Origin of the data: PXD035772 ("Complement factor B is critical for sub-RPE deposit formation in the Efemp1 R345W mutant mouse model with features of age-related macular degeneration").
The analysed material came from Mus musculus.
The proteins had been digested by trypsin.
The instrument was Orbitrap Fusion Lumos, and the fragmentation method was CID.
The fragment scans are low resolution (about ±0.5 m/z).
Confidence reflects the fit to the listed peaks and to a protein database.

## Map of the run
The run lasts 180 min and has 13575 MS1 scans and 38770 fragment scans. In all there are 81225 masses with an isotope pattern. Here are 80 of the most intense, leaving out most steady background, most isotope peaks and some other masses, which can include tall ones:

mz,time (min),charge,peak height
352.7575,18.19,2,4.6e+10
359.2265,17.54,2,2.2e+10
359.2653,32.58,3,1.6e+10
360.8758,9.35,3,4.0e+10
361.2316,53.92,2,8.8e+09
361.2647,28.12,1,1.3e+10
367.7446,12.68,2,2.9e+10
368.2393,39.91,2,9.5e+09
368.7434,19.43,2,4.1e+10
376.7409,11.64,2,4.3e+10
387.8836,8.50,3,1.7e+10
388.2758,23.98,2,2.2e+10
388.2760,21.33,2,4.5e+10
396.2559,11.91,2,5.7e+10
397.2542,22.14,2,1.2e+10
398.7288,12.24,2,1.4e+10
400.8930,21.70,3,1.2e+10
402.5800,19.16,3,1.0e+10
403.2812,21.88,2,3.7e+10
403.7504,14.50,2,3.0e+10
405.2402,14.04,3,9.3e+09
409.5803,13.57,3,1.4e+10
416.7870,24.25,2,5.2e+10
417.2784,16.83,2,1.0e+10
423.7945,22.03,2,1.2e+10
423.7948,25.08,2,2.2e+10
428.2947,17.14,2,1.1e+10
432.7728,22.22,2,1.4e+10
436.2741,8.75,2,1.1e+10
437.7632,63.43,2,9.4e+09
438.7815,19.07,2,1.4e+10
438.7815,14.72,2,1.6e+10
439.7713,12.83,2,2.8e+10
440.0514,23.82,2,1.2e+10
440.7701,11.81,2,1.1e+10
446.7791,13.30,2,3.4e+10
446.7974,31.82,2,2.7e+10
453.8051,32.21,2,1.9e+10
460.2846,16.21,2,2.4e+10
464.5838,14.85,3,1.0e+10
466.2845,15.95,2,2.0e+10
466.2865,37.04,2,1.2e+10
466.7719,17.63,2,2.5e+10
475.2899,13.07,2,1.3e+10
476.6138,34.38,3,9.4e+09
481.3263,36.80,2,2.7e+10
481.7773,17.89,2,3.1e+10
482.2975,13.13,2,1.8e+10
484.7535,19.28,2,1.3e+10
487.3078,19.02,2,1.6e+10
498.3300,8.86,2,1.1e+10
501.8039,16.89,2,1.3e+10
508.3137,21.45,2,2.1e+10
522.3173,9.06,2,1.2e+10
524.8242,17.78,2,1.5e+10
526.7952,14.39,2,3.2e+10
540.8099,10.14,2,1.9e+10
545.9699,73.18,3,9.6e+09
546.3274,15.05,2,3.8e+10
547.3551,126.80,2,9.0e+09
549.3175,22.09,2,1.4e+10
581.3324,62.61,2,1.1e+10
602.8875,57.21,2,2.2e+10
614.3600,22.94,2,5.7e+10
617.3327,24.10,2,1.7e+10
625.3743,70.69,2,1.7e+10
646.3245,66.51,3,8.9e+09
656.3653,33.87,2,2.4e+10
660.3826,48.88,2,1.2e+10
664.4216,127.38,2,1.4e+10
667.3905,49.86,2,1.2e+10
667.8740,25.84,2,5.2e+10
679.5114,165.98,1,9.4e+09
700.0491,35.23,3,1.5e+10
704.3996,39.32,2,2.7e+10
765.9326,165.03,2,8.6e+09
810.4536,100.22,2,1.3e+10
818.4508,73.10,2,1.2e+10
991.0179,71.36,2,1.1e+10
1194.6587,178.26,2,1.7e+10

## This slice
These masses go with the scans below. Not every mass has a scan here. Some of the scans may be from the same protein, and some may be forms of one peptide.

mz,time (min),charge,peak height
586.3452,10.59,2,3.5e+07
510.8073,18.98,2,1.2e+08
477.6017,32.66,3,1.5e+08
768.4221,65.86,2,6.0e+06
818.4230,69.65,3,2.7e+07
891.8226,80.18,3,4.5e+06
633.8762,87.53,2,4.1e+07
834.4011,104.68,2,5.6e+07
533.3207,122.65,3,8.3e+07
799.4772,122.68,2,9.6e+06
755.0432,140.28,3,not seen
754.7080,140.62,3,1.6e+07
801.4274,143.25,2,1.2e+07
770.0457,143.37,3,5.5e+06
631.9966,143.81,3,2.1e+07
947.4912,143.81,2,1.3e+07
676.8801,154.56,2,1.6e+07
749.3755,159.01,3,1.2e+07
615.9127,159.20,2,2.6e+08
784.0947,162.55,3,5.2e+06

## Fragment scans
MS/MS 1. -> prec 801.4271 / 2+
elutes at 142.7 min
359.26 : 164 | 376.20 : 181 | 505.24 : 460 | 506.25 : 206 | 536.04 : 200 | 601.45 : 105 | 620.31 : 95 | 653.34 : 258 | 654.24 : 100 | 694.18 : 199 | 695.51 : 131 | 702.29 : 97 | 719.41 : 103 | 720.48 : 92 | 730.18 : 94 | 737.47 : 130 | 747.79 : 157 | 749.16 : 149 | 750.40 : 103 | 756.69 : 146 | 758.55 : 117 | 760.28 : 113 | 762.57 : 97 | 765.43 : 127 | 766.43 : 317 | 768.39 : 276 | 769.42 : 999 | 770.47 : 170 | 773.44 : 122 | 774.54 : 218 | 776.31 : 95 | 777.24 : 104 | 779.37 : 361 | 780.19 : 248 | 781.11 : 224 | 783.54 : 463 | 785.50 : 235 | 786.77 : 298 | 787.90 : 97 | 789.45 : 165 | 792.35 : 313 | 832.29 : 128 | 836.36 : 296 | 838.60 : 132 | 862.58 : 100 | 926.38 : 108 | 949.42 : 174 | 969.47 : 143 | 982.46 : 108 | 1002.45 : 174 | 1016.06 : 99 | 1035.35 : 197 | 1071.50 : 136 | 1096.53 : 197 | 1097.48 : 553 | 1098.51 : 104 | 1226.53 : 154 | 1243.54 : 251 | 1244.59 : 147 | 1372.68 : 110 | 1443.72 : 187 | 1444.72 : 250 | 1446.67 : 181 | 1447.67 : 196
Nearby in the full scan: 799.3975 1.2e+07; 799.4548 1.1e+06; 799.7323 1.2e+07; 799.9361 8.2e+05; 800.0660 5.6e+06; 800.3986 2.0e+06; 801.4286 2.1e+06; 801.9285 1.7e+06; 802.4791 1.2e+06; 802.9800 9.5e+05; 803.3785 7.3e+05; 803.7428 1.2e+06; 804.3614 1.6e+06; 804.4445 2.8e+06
What each peak is: 376.20 y1, 505.24 y2, 620.31 y3, 836.36 y5, 949.42 y6, 1096.53 y7, 1243.54 y8, 359.26 b1, 506.25 b2, 653.34 b3, 766.43 b4, 982.46 b6, 1097.48 b7, 1226.53 b8, 792.35 parent-H2O^2, 654.24 b3 13C, 1098.51 b7 13C, 1244.59 y8 13C
Top hit: [+229.1629]-EFFISEDEK[+229.1629] (99%)

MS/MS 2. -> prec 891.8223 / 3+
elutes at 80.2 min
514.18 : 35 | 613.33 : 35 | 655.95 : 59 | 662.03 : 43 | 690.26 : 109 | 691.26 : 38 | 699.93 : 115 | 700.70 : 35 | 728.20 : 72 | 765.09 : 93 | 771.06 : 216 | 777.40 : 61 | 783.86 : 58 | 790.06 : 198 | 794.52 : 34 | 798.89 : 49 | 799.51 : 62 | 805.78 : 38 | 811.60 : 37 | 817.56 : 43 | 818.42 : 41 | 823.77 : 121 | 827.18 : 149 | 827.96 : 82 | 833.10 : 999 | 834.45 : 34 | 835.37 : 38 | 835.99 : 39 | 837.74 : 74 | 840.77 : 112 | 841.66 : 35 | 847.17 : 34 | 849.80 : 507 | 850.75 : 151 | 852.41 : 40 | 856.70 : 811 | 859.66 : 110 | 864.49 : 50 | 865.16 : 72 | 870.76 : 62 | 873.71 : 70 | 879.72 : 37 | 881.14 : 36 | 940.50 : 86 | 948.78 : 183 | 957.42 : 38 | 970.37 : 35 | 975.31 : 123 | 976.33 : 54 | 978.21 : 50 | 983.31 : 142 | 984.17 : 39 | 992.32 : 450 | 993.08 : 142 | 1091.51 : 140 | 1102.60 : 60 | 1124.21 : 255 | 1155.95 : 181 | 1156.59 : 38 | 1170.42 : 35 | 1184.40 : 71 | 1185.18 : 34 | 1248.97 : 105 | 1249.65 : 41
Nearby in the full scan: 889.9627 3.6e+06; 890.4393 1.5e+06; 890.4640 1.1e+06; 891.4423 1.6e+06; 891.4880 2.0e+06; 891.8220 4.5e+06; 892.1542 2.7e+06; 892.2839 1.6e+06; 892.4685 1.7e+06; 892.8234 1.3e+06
What each peak is: 690.26 y7, 777.40 y8, 975.31 y10, 699.93 b9^2, 849.80 b12^2, 948.78 b14^2, 992.32 b15^2, 1091.51 b17^2, 1155.95 b18^2, 771.06 b18^3, 1184.40 b19^2, 1248.97 b20^2, 833.10 b20^3, 856.70 b21^3, 840.77 b12-H2O^2, 983.31 b15-H2O^2, 790.06 b11-H2O^2 or b19^3, 940.50 b4-NH3 or b14-NH3^2, 691.26 y7 13C, 976.33 y10 13C
Top hit: [+229.1629]-ITRK[+229.1629]PASVSPTTPTSPTEGEAS with an M+1 precursor (99%)

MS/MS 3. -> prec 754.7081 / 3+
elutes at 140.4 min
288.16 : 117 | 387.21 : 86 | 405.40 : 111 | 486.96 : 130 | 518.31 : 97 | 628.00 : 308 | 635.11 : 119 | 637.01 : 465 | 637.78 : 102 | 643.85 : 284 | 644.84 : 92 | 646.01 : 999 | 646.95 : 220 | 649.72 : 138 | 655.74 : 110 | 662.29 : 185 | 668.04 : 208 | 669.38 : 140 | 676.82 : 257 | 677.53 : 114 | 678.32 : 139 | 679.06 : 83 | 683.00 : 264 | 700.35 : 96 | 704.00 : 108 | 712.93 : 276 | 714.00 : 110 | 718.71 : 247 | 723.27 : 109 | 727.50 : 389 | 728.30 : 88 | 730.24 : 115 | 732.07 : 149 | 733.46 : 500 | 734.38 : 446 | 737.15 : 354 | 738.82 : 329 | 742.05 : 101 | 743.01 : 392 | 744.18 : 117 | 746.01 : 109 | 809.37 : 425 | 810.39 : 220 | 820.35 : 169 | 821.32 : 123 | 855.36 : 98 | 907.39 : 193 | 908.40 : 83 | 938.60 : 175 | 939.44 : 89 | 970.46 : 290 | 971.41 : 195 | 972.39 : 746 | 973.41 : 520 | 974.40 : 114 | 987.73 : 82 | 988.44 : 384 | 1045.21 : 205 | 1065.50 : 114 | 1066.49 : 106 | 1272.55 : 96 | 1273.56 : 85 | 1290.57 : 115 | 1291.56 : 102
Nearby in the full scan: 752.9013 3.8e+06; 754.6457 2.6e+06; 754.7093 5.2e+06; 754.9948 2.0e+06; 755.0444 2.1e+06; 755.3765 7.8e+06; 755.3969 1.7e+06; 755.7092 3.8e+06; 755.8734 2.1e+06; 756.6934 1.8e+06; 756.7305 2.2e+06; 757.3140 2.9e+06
What each peak is: 288.16 y2, 387.21 y3, 518.31 y4, 733.46 y6, 820.35 y7, 907.39 y8, 1065.50 y10, 1290.57 y12, 646.01 y12^2, 727.50 y13^2, 662.29 b4, 809.37 b5, 972.39 b6, 628.00 b9^2, 678.32 b10^2, 938.60 b15^2, 988.44 b16^2, 1272.55 y12-H2O, 669.38 b10-H2O^2, 712.93 b11-H2O^2, 810.39 b5 13C, 908.40 y8 13C, 973.41 b6 13C, 1273.56 y12-H2O 13C, 1291.56 y12 13C
Top hit: [+229.1629]-TPSFM[+15.9949]YPQGTSSSQMVLR (99%)

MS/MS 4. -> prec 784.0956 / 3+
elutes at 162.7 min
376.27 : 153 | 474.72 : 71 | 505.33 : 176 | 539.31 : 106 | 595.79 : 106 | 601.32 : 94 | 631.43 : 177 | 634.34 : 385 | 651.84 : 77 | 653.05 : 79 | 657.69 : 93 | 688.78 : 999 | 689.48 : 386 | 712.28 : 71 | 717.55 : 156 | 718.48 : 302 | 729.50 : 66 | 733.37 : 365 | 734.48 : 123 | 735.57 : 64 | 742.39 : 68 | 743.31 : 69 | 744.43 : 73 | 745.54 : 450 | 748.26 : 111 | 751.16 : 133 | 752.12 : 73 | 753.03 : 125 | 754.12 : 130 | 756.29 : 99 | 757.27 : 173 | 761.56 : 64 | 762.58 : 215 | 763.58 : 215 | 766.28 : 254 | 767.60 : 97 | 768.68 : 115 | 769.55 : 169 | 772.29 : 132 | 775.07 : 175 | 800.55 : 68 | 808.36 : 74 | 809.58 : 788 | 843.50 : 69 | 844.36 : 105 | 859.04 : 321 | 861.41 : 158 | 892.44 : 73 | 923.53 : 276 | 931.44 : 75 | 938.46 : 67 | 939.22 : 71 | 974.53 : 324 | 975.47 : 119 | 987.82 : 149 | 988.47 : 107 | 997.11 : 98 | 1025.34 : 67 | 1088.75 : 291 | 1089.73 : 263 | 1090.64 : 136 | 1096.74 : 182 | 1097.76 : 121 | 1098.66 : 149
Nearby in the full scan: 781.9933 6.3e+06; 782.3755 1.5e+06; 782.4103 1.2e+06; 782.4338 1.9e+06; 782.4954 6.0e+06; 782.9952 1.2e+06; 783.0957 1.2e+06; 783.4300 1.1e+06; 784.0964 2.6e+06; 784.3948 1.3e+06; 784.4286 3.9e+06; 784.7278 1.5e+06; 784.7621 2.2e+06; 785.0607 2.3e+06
What each peak is: 376.27 y1, 505.33 y2, 634.34 y3, 733.37 y4, 861.41 y5, 974.53 y6, 766.28 y11^2, 718.48 b4, 474.72 b6^2, 539.31 b7^2, 595.79 b8^2, 631.43 b9^2, 688.78 b10^2, 745.54 b11^2, 809.58 b12^2, 859.04 b13^2, 923.53 b14^2, 988.47 b15^2, 843.50 y5-H2O, 931.44 b6-NH3, 800.55 b12-H2O^2, 734.48 y4 13C, 975.47 y6 13C
Top hit: [+229.1629]-ANRFTEELADLQVEEK[+229.1629] (99%)

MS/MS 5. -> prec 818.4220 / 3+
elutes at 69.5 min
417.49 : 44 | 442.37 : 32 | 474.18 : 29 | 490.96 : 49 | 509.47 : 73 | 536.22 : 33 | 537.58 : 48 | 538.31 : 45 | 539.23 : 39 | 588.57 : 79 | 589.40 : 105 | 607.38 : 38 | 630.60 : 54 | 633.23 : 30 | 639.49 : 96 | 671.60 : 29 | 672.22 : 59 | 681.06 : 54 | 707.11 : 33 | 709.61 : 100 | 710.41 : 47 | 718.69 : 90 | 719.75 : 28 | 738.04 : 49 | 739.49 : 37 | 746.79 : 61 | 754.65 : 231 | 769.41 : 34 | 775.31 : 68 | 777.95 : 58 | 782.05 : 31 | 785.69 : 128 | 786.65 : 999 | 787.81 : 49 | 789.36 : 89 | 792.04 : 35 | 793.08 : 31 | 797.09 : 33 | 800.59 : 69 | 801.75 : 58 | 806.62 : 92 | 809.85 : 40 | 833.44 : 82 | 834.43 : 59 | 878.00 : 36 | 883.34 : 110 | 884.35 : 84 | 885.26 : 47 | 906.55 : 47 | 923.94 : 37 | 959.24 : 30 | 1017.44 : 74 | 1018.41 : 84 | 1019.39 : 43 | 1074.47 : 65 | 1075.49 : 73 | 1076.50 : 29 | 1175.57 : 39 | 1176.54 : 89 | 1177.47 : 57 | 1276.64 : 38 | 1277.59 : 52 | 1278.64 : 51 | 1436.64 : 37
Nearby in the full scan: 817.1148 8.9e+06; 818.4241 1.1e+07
What each peak is: 536.22 y2, 607.38 y3, 833.44 y5, 1017.44 y7, 1074.47 y8, 1175.57 y9, 1276.64 y10, 785.69 y13^2, 769.41 b5, 883.34 b6, 1176.54 b9, 1277.59 b10, 639.49 b10^2, 718.69 b12^2, 709.61 b12-H2O^2 or b12-NH3^2, 1177.47 b9 13C, 1278.64 b10 13C
Top hit: [+229.1629]-SHSLDNPPVTTGPSPEAC[+57.0215]K[+229.1629] with an M+1 precursor (90%); else [+229.1629]-SHSLDN[+0.9840]PPVTTGPSPEAC[+57.0215]K[+229.1629] (10%)

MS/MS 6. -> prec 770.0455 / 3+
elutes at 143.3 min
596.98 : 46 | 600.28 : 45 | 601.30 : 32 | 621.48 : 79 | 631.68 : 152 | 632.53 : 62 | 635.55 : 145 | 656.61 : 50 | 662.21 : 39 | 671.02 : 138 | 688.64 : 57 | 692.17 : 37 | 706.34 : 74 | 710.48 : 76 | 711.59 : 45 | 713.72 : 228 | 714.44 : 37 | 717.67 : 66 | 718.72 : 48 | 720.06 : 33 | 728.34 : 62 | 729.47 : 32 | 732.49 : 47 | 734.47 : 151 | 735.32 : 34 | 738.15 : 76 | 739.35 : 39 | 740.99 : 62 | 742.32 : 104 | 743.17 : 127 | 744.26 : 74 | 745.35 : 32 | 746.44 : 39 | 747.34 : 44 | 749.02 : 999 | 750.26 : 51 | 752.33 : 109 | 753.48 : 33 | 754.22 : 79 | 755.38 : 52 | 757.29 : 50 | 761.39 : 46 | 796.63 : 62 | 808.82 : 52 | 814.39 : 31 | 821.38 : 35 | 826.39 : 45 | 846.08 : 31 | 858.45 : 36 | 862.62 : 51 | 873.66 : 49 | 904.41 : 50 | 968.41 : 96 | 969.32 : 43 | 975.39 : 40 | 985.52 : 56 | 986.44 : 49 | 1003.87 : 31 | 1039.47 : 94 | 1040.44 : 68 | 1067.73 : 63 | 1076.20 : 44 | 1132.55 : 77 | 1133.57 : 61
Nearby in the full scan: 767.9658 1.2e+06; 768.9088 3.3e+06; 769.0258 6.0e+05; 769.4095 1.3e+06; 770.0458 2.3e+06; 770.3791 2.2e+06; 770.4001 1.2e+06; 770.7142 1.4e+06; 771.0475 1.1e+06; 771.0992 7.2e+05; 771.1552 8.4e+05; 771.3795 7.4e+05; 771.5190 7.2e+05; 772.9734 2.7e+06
What each peak is: 821.38 y6, 968.41 y7, 1039.47 y8, 600.28 b3, 728.34 b4, 985.52 b6, 1132.55 b7, 635.55 b8^2, 671.02 b9^2, 729.47 b4 13C, 969.32 y7 13C, 1040.44 y8 13C, 1133.57 b7 13C
Top hit: [+229.1629]-QLEQEQFHAFEEM[+15.9949]IQR (99%)

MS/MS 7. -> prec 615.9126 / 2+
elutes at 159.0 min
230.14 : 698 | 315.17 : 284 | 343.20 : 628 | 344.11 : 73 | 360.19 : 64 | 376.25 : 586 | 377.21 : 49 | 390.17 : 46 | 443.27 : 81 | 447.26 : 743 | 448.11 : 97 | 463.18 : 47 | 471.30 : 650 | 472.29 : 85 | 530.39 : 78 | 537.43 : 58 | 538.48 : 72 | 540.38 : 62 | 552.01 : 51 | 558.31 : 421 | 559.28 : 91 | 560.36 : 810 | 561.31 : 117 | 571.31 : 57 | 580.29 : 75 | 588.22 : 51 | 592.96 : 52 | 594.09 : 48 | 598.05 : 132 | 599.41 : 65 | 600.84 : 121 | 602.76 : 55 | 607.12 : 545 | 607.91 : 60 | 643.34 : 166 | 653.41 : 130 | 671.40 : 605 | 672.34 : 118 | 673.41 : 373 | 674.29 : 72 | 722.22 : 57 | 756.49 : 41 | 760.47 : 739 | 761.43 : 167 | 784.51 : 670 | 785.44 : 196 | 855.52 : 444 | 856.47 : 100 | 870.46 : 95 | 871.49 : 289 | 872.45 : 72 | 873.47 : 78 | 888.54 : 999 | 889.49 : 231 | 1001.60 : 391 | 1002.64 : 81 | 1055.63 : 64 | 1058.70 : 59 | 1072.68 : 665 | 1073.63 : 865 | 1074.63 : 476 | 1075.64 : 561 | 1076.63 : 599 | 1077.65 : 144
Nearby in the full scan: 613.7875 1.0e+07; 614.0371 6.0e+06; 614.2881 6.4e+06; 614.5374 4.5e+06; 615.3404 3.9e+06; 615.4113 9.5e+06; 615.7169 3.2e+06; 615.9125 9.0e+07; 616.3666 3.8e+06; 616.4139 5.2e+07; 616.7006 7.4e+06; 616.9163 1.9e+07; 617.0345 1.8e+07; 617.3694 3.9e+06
What each peak is: 376.25 y1, 447.26 y2, 560.36 y3, 673.41 y4, 760.47 y5, 888.54 y6, 343.20 b1, 471.30 b2, 558.31 b3, 671.40 b4, 784.51 b5, 855.52 b6, 870.46 y6-H2O, 871.49 y6-NH3, 540.38 b3-H2O, 653.41 b4-H2O, 315.17 a1, 443.27 a2, 530.39 a3, 756.49 a5, 607.12 parent-H2O^2, 377.21 y1 13C, 448.11 y2 13C, 472.29 b2 13C, 559.28 b3 13C, 561.31 y3 13C, 672.34 b4 13C, 674.29 y4 13C, 761.43 y5 13C, 785.44 b5 13C, 856.47 b6 13C, 872.45 y6-NH3 13C, 889.49 y6 13C
Top hit: [+229.1629]-LQSLLAK[+229.1629] (99%)

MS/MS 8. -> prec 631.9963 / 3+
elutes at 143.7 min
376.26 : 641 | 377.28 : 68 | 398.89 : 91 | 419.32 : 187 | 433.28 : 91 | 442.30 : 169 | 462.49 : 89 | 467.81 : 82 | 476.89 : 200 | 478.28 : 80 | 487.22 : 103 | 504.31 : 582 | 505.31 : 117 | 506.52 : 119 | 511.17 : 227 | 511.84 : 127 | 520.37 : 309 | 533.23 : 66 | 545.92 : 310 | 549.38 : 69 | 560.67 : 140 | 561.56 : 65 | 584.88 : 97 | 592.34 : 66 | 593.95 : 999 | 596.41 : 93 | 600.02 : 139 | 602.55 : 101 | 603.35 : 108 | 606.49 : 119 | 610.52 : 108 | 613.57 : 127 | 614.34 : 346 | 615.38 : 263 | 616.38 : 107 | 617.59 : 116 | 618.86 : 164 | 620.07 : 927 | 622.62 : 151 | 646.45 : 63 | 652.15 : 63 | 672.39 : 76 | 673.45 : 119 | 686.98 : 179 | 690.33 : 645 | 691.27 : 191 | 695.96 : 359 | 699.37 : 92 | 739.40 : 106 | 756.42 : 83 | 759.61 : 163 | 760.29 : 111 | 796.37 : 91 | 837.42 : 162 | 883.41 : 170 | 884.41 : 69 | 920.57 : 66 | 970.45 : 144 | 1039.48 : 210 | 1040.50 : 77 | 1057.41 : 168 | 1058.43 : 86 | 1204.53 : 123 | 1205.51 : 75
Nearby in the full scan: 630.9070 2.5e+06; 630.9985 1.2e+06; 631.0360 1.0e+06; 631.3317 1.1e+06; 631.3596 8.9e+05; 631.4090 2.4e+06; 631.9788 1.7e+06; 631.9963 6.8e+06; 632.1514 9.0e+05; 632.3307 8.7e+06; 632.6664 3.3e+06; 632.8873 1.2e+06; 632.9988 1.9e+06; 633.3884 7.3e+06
What each peak is: 376.26 y1, 504.31 y2, 690.33 y4, 837.42 y5, 419.32 y5^2, 506.52 y7^2, 478.28 b2, 592.34 b4, 739.40 b5, 796.37 b6, 883.41 b7, 442.30 b7^2, 970.45 b8, 1057.41 b9, 1204.53 b10, 695.96 b12^2, 760.29 b13^2, 672.39 y4-H2O, 433.28 b7-H2O^2, 476.89 b8-H2O^2, 1039.48 b9-H2O, 520.37 b9-H2O^2, 593.95 b10-H2O^2, 686.98 b12-H2O^2, 377.28 y1 13C, 505.31 y2 13C, 691.27 y4 13C, 884.41 b7 13C, 1040.50 b9-H2O 13C, 1058.43 b9 13C, 1205.51 b10 13C
Top hit: [+229.1629]-TFGGFGSSSFGEQK[+229.1629] (99%)

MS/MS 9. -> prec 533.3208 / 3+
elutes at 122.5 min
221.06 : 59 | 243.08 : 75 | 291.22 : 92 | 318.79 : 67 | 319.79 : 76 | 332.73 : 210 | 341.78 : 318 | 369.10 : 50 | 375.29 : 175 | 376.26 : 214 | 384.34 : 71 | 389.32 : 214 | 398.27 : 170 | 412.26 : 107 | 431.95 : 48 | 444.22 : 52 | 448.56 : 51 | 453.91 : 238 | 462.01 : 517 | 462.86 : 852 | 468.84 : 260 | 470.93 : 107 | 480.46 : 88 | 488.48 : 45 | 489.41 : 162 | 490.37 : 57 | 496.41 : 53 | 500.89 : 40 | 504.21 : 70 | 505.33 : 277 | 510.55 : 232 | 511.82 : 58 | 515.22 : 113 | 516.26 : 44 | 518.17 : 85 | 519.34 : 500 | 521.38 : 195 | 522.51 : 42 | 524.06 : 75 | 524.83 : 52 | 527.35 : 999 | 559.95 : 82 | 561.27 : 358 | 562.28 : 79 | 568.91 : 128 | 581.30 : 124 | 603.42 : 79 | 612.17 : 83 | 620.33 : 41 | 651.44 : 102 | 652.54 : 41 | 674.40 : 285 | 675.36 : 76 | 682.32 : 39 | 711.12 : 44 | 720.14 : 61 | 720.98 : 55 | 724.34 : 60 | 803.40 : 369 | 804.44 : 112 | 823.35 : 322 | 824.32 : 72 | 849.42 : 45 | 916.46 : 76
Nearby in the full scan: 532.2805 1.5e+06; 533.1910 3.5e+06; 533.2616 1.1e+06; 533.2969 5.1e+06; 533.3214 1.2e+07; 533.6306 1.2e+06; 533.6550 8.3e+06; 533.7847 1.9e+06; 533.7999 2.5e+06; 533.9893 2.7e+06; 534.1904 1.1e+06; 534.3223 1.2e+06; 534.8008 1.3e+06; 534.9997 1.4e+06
What each peak is: 375.29 y3, 561.27 y5, 674.40 y6, 803.40 y7, 916.46 y8, 581.30 b3, 291.22 b3^2, 682.32 b4, 341.78 b4^2, 398.27 b5^2, 462.86 b6^2, 519.34 b7^2, 612.17 b9^2, 453.91 b6-H2O^2, 559.95 b8-H2O^2, 568.91 b8^2 or y10-H2O^2, 527.35 parent-H2O^3, 562.28 y5 13C, 675.36 y6 13C, 804.44 y7 13C
Top hit: [+229.1629]-TLHTLEIVSVTR (99%)

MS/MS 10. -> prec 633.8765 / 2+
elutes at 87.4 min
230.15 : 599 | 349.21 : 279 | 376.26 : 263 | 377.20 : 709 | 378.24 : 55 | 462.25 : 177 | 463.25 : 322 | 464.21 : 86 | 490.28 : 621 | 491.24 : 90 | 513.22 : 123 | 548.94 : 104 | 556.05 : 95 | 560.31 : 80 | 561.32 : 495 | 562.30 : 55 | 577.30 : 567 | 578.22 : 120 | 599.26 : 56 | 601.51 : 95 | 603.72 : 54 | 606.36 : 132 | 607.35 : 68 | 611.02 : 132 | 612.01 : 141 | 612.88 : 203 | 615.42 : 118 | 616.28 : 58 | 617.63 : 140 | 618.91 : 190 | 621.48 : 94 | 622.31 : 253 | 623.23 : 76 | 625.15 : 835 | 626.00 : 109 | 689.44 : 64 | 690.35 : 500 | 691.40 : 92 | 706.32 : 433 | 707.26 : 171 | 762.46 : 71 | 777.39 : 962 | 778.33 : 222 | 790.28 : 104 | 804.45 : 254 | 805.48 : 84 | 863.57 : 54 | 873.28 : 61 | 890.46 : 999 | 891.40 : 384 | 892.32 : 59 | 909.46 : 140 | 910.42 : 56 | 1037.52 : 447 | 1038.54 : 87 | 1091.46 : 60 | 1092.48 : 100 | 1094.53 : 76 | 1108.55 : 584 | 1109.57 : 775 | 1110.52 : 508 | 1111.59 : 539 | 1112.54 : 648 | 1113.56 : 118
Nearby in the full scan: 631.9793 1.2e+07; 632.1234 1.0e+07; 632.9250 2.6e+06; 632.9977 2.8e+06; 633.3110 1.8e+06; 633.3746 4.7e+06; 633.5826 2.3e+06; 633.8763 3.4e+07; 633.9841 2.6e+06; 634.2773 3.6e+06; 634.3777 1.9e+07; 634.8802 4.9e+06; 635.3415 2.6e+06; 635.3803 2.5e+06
What each peak is: 376.26 y1, 463.25 y2, 577.30 y3, 706.32 y4, 777.39 y5, 890.46 y6, 377.20 b1, 490.28 b2, 561.32 b3, 690.35 b4, 804.45 b5, 560.31 y3-NH3, 689.44 y4-NH3, 349.21 a1, 462.25 a2, 625.15 parent-H2O^2, 378.24 b1 13C, 464.21 y2 13C, 491.24 b2 13C, 562.30 b3 13C, 578.22 y3 13C, 691.40 b4 13C, 707.26 y4 13C, 778.33 y5 13C, 805.48 b5 13C
Top hit: [+229.1629]-FLAENSK[+229.1629] (99%)

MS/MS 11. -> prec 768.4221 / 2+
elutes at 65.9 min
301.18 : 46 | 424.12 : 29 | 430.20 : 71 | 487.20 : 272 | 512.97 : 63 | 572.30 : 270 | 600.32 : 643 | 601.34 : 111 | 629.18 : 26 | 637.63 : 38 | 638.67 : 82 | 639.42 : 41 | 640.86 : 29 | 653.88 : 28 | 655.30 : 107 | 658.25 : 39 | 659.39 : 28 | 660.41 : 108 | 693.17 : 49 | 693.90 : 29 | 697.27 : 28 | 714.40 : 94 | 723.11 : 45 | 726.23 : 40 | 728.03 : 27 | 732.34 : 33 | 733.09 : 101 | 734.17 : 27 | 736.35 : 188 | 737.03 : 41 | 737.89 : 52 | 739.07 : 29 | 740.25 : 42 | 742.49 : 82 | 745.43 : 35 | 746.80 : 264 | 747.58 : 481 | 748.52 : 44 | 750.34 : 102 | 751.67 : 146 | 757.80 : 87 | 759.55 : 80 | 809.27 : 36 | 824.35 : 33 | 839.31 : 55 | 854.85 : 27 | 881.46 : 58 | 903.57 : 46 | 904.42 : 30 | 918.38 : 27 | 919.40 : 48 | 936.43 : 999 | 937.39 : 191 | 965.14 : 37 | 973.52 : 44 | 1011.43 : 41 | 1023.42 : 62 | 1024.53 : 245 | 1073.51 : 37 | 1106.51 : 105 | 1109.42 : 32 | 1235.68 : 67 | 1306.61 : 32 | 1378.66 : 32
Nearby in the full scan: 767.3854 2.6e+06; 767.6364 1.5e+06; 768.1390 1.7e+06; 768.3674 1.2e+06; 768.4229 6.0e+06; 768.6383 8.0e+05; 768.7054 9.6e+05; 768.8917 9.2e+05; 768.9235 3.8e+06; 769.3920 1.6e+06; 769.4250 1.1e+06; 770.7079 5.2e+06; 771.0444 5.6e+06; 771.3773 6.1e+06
What each peak is: 655.30 y7, 742.49 y8, 839.31 y9, 936.43 y10, 1106.51 y12, 1235.68 y13, 301.18 b1, 430.20 b2, 487.20 b3, 600.32 b4, 697.27 b5, 881.46 b7, 918.38 y10-H2O, 919.40 y10-NH3, 572.30 a4, 759.55 parent-H2O^2, 601.34 b4 13C, 937.39 y10 13C
Top hit: [+229.1629]-AEGIPPSPPGAGTR (99%)

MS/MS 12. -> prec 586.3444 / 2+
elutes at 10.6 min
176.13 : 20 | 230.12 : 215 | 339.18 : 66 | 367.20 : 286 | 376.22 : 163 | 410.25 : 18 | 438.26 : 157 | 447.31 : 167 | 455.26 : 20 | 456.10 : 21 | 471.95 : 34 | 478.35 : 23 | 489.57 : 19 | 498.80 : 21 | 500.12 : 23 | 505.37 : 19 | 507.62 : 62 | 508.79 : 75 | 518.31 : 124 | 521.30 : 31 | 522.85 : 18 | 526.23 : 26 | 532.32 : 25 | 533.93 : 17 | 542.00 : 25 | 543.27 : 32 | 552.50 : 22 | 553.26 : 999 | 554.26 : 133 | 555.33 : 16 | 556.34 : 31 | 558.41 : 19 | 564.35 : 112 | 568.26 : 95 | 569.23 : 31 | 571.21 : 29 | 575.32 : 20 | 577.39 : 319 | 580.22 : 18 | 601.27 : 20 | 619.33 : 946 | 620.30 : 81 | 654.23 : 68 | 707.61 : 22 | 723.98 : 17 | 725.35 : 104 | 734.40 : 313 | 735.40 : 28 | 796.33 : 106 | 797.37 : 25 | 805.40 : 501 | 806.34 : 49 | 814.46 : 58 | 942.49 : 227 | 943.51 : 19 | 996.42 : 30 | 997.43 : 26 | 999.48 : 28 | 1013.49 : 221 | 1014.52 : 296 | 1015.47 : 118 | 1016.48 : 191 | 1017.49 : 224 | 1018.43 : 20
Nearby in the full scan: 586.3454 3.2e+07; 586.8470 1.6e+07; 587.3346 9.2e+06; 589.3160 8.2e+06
What each peak is: 376.22 y1, 447.31 y2, 518.31 y3, 619.33 y4, 734.40 y5, 805.40 y6, 367.20 b1, 438.26 b2, 553.26 b3, 654.23 b4, 725.35 b5, 796.33 b6, 601.27 y4-H2O, 339.18 a1, 410.25 a2, 577.39 parent-H2O^2, 554.26 b3 13C, 620.30 y4 13C, 735.40 y5 13C, 797.37 b6 13C, 806.34 y6 13C
Top hit: [+229.1629]-HADTAAK[+229.1629] (99%)

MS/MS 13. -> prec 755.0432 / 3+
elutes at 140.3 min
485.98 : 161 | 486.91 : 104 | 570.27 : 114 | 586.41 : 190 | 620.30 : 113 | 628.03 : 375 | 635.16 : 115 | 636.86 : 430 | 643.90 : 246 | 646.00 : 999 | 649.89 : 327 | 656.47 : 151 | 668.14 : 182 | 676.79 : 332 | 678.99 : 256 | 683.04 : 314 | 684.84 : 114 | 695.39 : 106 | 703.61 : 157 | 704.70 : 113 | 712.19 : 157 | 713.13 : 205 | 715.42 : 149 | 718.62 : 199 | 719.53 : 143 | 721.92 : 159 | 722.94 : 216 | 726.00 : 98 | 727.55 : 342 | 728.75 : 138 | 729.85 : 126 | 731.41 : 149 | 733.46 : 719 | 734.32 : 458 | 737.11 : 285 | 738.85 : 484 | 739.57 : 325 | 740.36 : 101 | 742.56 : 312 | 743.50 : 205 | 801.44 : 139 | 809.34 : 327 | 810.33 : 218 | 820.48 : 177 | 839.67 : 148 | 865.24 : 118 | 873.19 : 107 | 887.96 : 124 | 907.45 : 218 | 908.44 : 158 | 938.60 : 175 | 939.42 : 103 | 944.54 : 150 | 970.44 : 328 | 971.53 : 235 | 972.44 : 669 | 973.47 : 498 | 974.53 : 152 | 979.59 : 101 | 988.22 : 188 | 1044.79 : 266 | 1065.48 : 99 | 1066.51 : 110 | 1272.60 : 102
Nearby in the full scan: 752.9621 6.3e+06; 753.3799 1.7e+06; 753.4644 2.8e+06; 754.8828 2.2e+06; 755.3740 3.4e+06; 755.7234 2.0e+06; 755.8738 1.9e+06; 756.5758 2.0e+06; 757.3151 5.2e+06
What each peak is: 733.46 y6, 820.48 y7, 907.45 y8, 1065.48 y10, 646.00 y12^2, 727.55 y13^2, 809.34 b5, 972.44 b6, 628.03 b9^2, 721.92 b11^2, 938.60 b15^2, 988.22 b16^2, 715.42 y6-H2O, 810.33 b5 13C, 908.44 y8 13C, 973.47 b6 13C
Top hit: [+229.1629]-TPSFM[+15.9949]YPQGTSSSQMVLR with an M+1 precursor (55%); else [+229.1629]-TP[+15.9949]SFMYPQGTSSSQMVLR with an M+1 precursor (35%)

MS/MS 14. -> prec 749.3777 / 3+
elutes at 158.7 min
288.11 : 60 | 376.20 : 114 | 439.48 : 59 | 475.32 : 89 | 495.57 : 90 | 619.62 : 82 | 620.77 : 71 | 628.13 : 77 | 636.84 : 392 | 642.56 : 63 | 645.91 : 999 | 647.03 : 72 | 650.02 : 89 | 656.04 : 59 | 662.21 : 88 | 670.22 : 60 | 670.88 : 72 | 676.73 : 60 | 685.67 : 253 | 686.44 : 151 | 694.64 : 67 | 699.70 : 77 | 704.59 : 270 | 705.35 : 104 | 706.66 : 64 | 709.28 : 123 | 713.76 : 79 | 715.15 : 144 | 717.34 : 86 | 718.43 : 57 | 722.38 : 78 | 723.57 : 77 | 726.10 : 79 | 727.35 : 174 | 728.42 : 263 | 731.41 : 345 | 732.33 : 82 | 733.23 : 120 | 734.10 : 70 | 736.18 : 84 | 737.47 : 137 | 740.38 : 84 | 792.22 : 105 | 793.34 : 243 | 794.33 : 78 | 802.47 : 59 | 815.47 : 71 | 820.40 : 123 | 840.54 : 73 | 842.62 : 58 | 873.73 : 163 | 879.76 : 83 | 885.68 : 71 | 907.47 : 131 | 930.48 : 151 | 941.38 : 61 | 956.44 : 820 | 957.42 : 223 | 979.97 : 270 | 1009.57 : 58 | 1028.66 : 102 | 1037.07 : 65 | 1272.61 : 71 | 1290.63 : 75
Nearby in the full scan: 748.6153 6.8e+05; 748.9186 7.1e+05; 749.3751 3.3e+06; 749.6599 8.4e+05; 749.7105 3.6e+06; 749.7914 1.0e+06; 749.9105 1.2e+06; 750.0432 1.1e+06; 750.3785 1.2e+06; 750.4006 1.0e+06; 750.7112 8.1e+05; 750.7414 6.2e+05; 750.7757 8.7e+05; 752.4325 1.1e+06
Against scan 3, this peptide measures about 15.99 Da lighter. Shared peaks include that scan's b4, y2, y6, y7, y8, y12, y12^2 and y13^2. Moved by the same mass, divided by the ion's charge: that scan's b5 to 793.34, b6 to 956.44, b9^2 to 619.62, b10^2 to 670.22, b15^2 to 930.48.
What each peak is: 288.11 y2, 733.23 y6, 820.40 y7, 907.47 y8, 1290.63 y12, 645.91 y12^2, 727.35 y13^2, 662.21 b4, 793.34 b5, 956.44 b6, 619.62 b9^2, 670.22 b10^2, 713.76 b11^2, 930.48 b15^2, 979.97 b16^2, 802.47 y7-H2O, 1272.61 y12-H2O, 636.84 y12-H2O^2, 734.10 y6 13C, 794.33 b5 13C, 957.42 b6 13C
Top hit: [+229.1629]-TPSFMYPQGTSSSQMVLR (90%)

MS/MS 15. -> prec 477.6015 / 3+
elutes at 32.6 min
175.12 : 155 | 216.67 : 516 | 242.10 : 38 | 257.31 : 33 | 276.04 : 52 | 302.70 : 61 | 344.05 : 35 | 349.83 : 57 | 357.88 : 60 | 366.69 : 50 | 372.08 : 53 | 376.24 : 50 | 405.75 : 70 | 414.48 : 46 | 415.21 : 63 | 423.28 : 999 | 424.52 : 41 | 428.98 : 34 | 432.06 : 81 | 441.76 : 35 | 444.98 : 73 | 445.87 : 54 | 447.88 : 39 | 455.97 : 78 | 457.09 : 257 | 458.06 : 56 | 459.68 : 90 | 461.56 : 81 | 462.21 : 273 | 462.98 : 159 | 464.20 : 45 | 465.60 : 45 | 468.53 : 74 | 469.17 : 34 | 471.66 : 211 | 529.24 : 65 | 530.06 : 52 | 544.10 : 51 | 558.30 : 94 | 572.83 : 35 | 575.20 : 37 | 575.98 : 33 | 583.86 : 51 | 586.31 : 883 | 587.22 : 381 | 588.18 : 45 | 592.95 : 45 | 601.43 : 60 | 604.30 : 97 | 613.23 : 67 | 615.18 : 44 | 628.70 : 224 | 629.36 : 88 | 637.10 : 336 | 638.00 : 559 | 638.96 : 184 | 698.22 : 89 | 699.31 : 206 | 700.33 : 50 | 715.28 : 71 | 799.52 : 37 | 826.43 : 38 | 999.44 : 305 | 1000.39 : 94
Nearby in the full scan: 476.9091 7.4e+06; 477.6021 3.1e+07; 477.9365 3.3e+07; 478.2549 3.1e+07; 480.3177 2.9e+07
What each peak is: 175.12 y1, 432.06 y3, 216.67 y3^2, 604.30 y5, 302.70 y5^2, 366.69 y6^2, 423.28 y7^2, 572.83 y10^2, 344.05 b2, 457.09 b3, 586.31 b4, 699.31 b5, 999.44 b8, 628.70 b10^2, 529.24 y4-H2O, 558.30 a4, 471.66 parent-H2O^3, 458.06 b3 13C, 587.22 b4 13C, 700.33 b5 13C, 1000.39 b8 13C
Top hit: [+229.1629]-GGLELQGDTRR (99%)

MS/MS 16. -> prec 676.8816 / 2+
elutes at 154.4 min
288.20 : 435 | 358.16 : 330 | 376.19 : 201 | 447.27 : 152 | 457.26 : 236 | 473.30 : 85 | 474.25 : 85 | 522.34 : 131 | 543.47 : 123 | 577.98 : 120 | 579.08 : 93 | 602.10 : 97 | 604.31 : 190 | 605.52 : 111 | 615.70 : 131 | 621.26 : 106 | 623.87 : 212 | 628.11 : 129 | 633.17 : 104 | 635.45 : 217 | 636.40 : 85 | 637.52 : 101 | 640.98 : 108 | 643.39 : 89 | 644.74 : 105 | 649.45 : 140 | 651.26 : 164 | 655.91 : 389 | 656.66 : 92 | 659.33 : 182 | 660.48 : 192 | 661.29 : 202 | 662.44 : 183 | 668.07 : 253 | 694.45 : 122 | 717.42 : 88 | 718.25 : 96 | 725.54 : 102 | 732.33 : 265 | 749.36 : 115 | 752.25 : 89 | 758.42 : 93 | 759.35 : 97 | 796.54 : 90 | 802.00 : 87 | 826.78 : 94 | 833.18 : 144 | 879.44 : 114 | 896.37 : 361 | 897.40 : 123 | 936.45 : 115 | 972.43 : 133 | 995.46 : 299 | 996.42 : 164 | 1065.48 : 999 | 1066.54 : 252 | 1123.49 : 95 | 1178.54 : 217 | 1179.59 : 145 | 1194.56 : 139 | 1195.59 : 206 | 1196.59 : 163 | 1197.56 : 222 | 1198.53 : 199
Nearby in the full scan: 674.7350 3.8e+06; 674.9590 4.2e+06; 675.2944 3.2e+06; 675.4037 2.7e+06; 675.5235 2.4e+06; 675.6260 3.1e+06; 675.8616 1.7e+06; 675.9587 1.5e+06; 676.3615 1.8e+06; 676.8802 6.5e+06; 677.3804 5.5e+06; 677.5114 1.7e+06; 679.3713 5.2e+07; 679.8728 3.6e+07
What each peak is: 288.20 y2, 621.26 y5, 749.36 y7, 896.37 y8, 995.46 y9, 358.16 b1, 457.26 b2, 604.31 b3, 661.29 b4, 732.33 b5, 879.44 b6, 936.45 b7, 1065.48 b8, 1178.54 b9, 643.39 b4-H2O, 668.07 parent-H2O^2, 897.40 y8 13C, 996.42 y9 13C, 1066.54 b8 13C, 1179.59 b9 13C
Top hit: [+229.1629]-QVFGAFGEIR (99%)

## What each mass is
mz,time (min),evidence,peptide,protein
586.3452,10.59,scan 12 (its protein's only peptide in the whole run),[+229.1629]-HADTAAK[+229.1629],Asap2 (or a close relative) (rests on one peptide)
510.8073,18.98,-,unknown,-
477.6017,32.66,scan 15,[+229.1629]-GGLELQGDTRR,Obscn
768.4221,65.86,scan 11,[+229.1629]-AEGIPPSPPGAGTR,Obscn
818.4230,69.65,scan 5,[+229.1629]-SHSLDNPPVTTGPSPEAC[+57.0215]K[+229.1629] with an M+1 precursor,Obscn
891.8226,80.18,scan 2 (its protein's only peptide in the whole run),[+229.1629]-ITRK[+229.1629]PASVSPTTPTSPTEGEAS with an M+1 precursor,Dync1li1 (rests on one peptide)
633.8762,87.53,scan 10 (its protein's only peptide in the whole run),[+229.1629]-FLAENSK[+229.1629],Vps35l (rests on one peptide)
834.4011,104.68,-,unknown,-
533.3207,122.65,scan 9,[+229.1629]-TLHTLEIVSVTR,Obscn
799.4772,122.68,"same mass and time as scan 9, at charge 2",[+229.1629]-TLHTLEIVSVTR,Obscn
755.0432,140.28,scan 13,[+229.1629]-TPSFM[+15.9949]YPQGTSSSQMVLR with an M+1 precursor (site uncertain),Nfasc
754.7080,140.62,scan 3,[+229.1629]-TPSFM[+15.9949]YPQGTSSSQMVLR,Nfasc
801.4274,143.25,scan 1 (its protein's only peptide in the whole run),[+229.1629]-EFFISEDEK[+229.1629],Tyw5 (rests on one peptide)
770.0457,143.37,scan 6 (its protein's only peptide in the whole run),[+229.1629]-QLEQEQFHAFEEM[+15.9949]IQR,Stambp (rests on one peptide)
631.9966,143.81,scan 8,[+229.1629]-TFGGFGSSSFGEQK[+229.1629],Nup214
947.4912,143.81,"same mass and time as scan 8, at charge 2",[+229.1629]-TFGGFGSSSFGEQK[+229.1629],Nup214
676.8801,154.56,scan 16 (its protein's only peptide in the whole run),[+229.1629]-QVFGAFGEIR,Akap17a (rests on one peptide)
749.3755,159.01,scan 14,[+229.1629]-TPSFMYPQGTSSSQMVLR,Nfasc
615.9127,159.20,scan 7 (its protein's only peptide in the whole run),[+229.1629]-LQSLLAK[+229.1629],Dync1li1 (rests on one peptide)
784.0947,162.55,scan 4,[+229.1629]-ANRFTEELADLQVEEK[+229.1629],Obscn

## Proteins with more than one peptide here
- Scans 2 and 7: 2 peptides of Cytoplasmic dynein 1 light intermediate chain 1 (Dync1li1, Q8R1Q8). These scans cover residues 379-385 and 502-523 of its 523 residues.
- Scans 4, 5, 9, 11 and 15: 5 peptides of Obscurin (Obscn, A2AAJ9). These scans cover residues 230-243, 3347-3362, 4870-4880, 6263-6274 and 7908-7926 of its 8886 residues.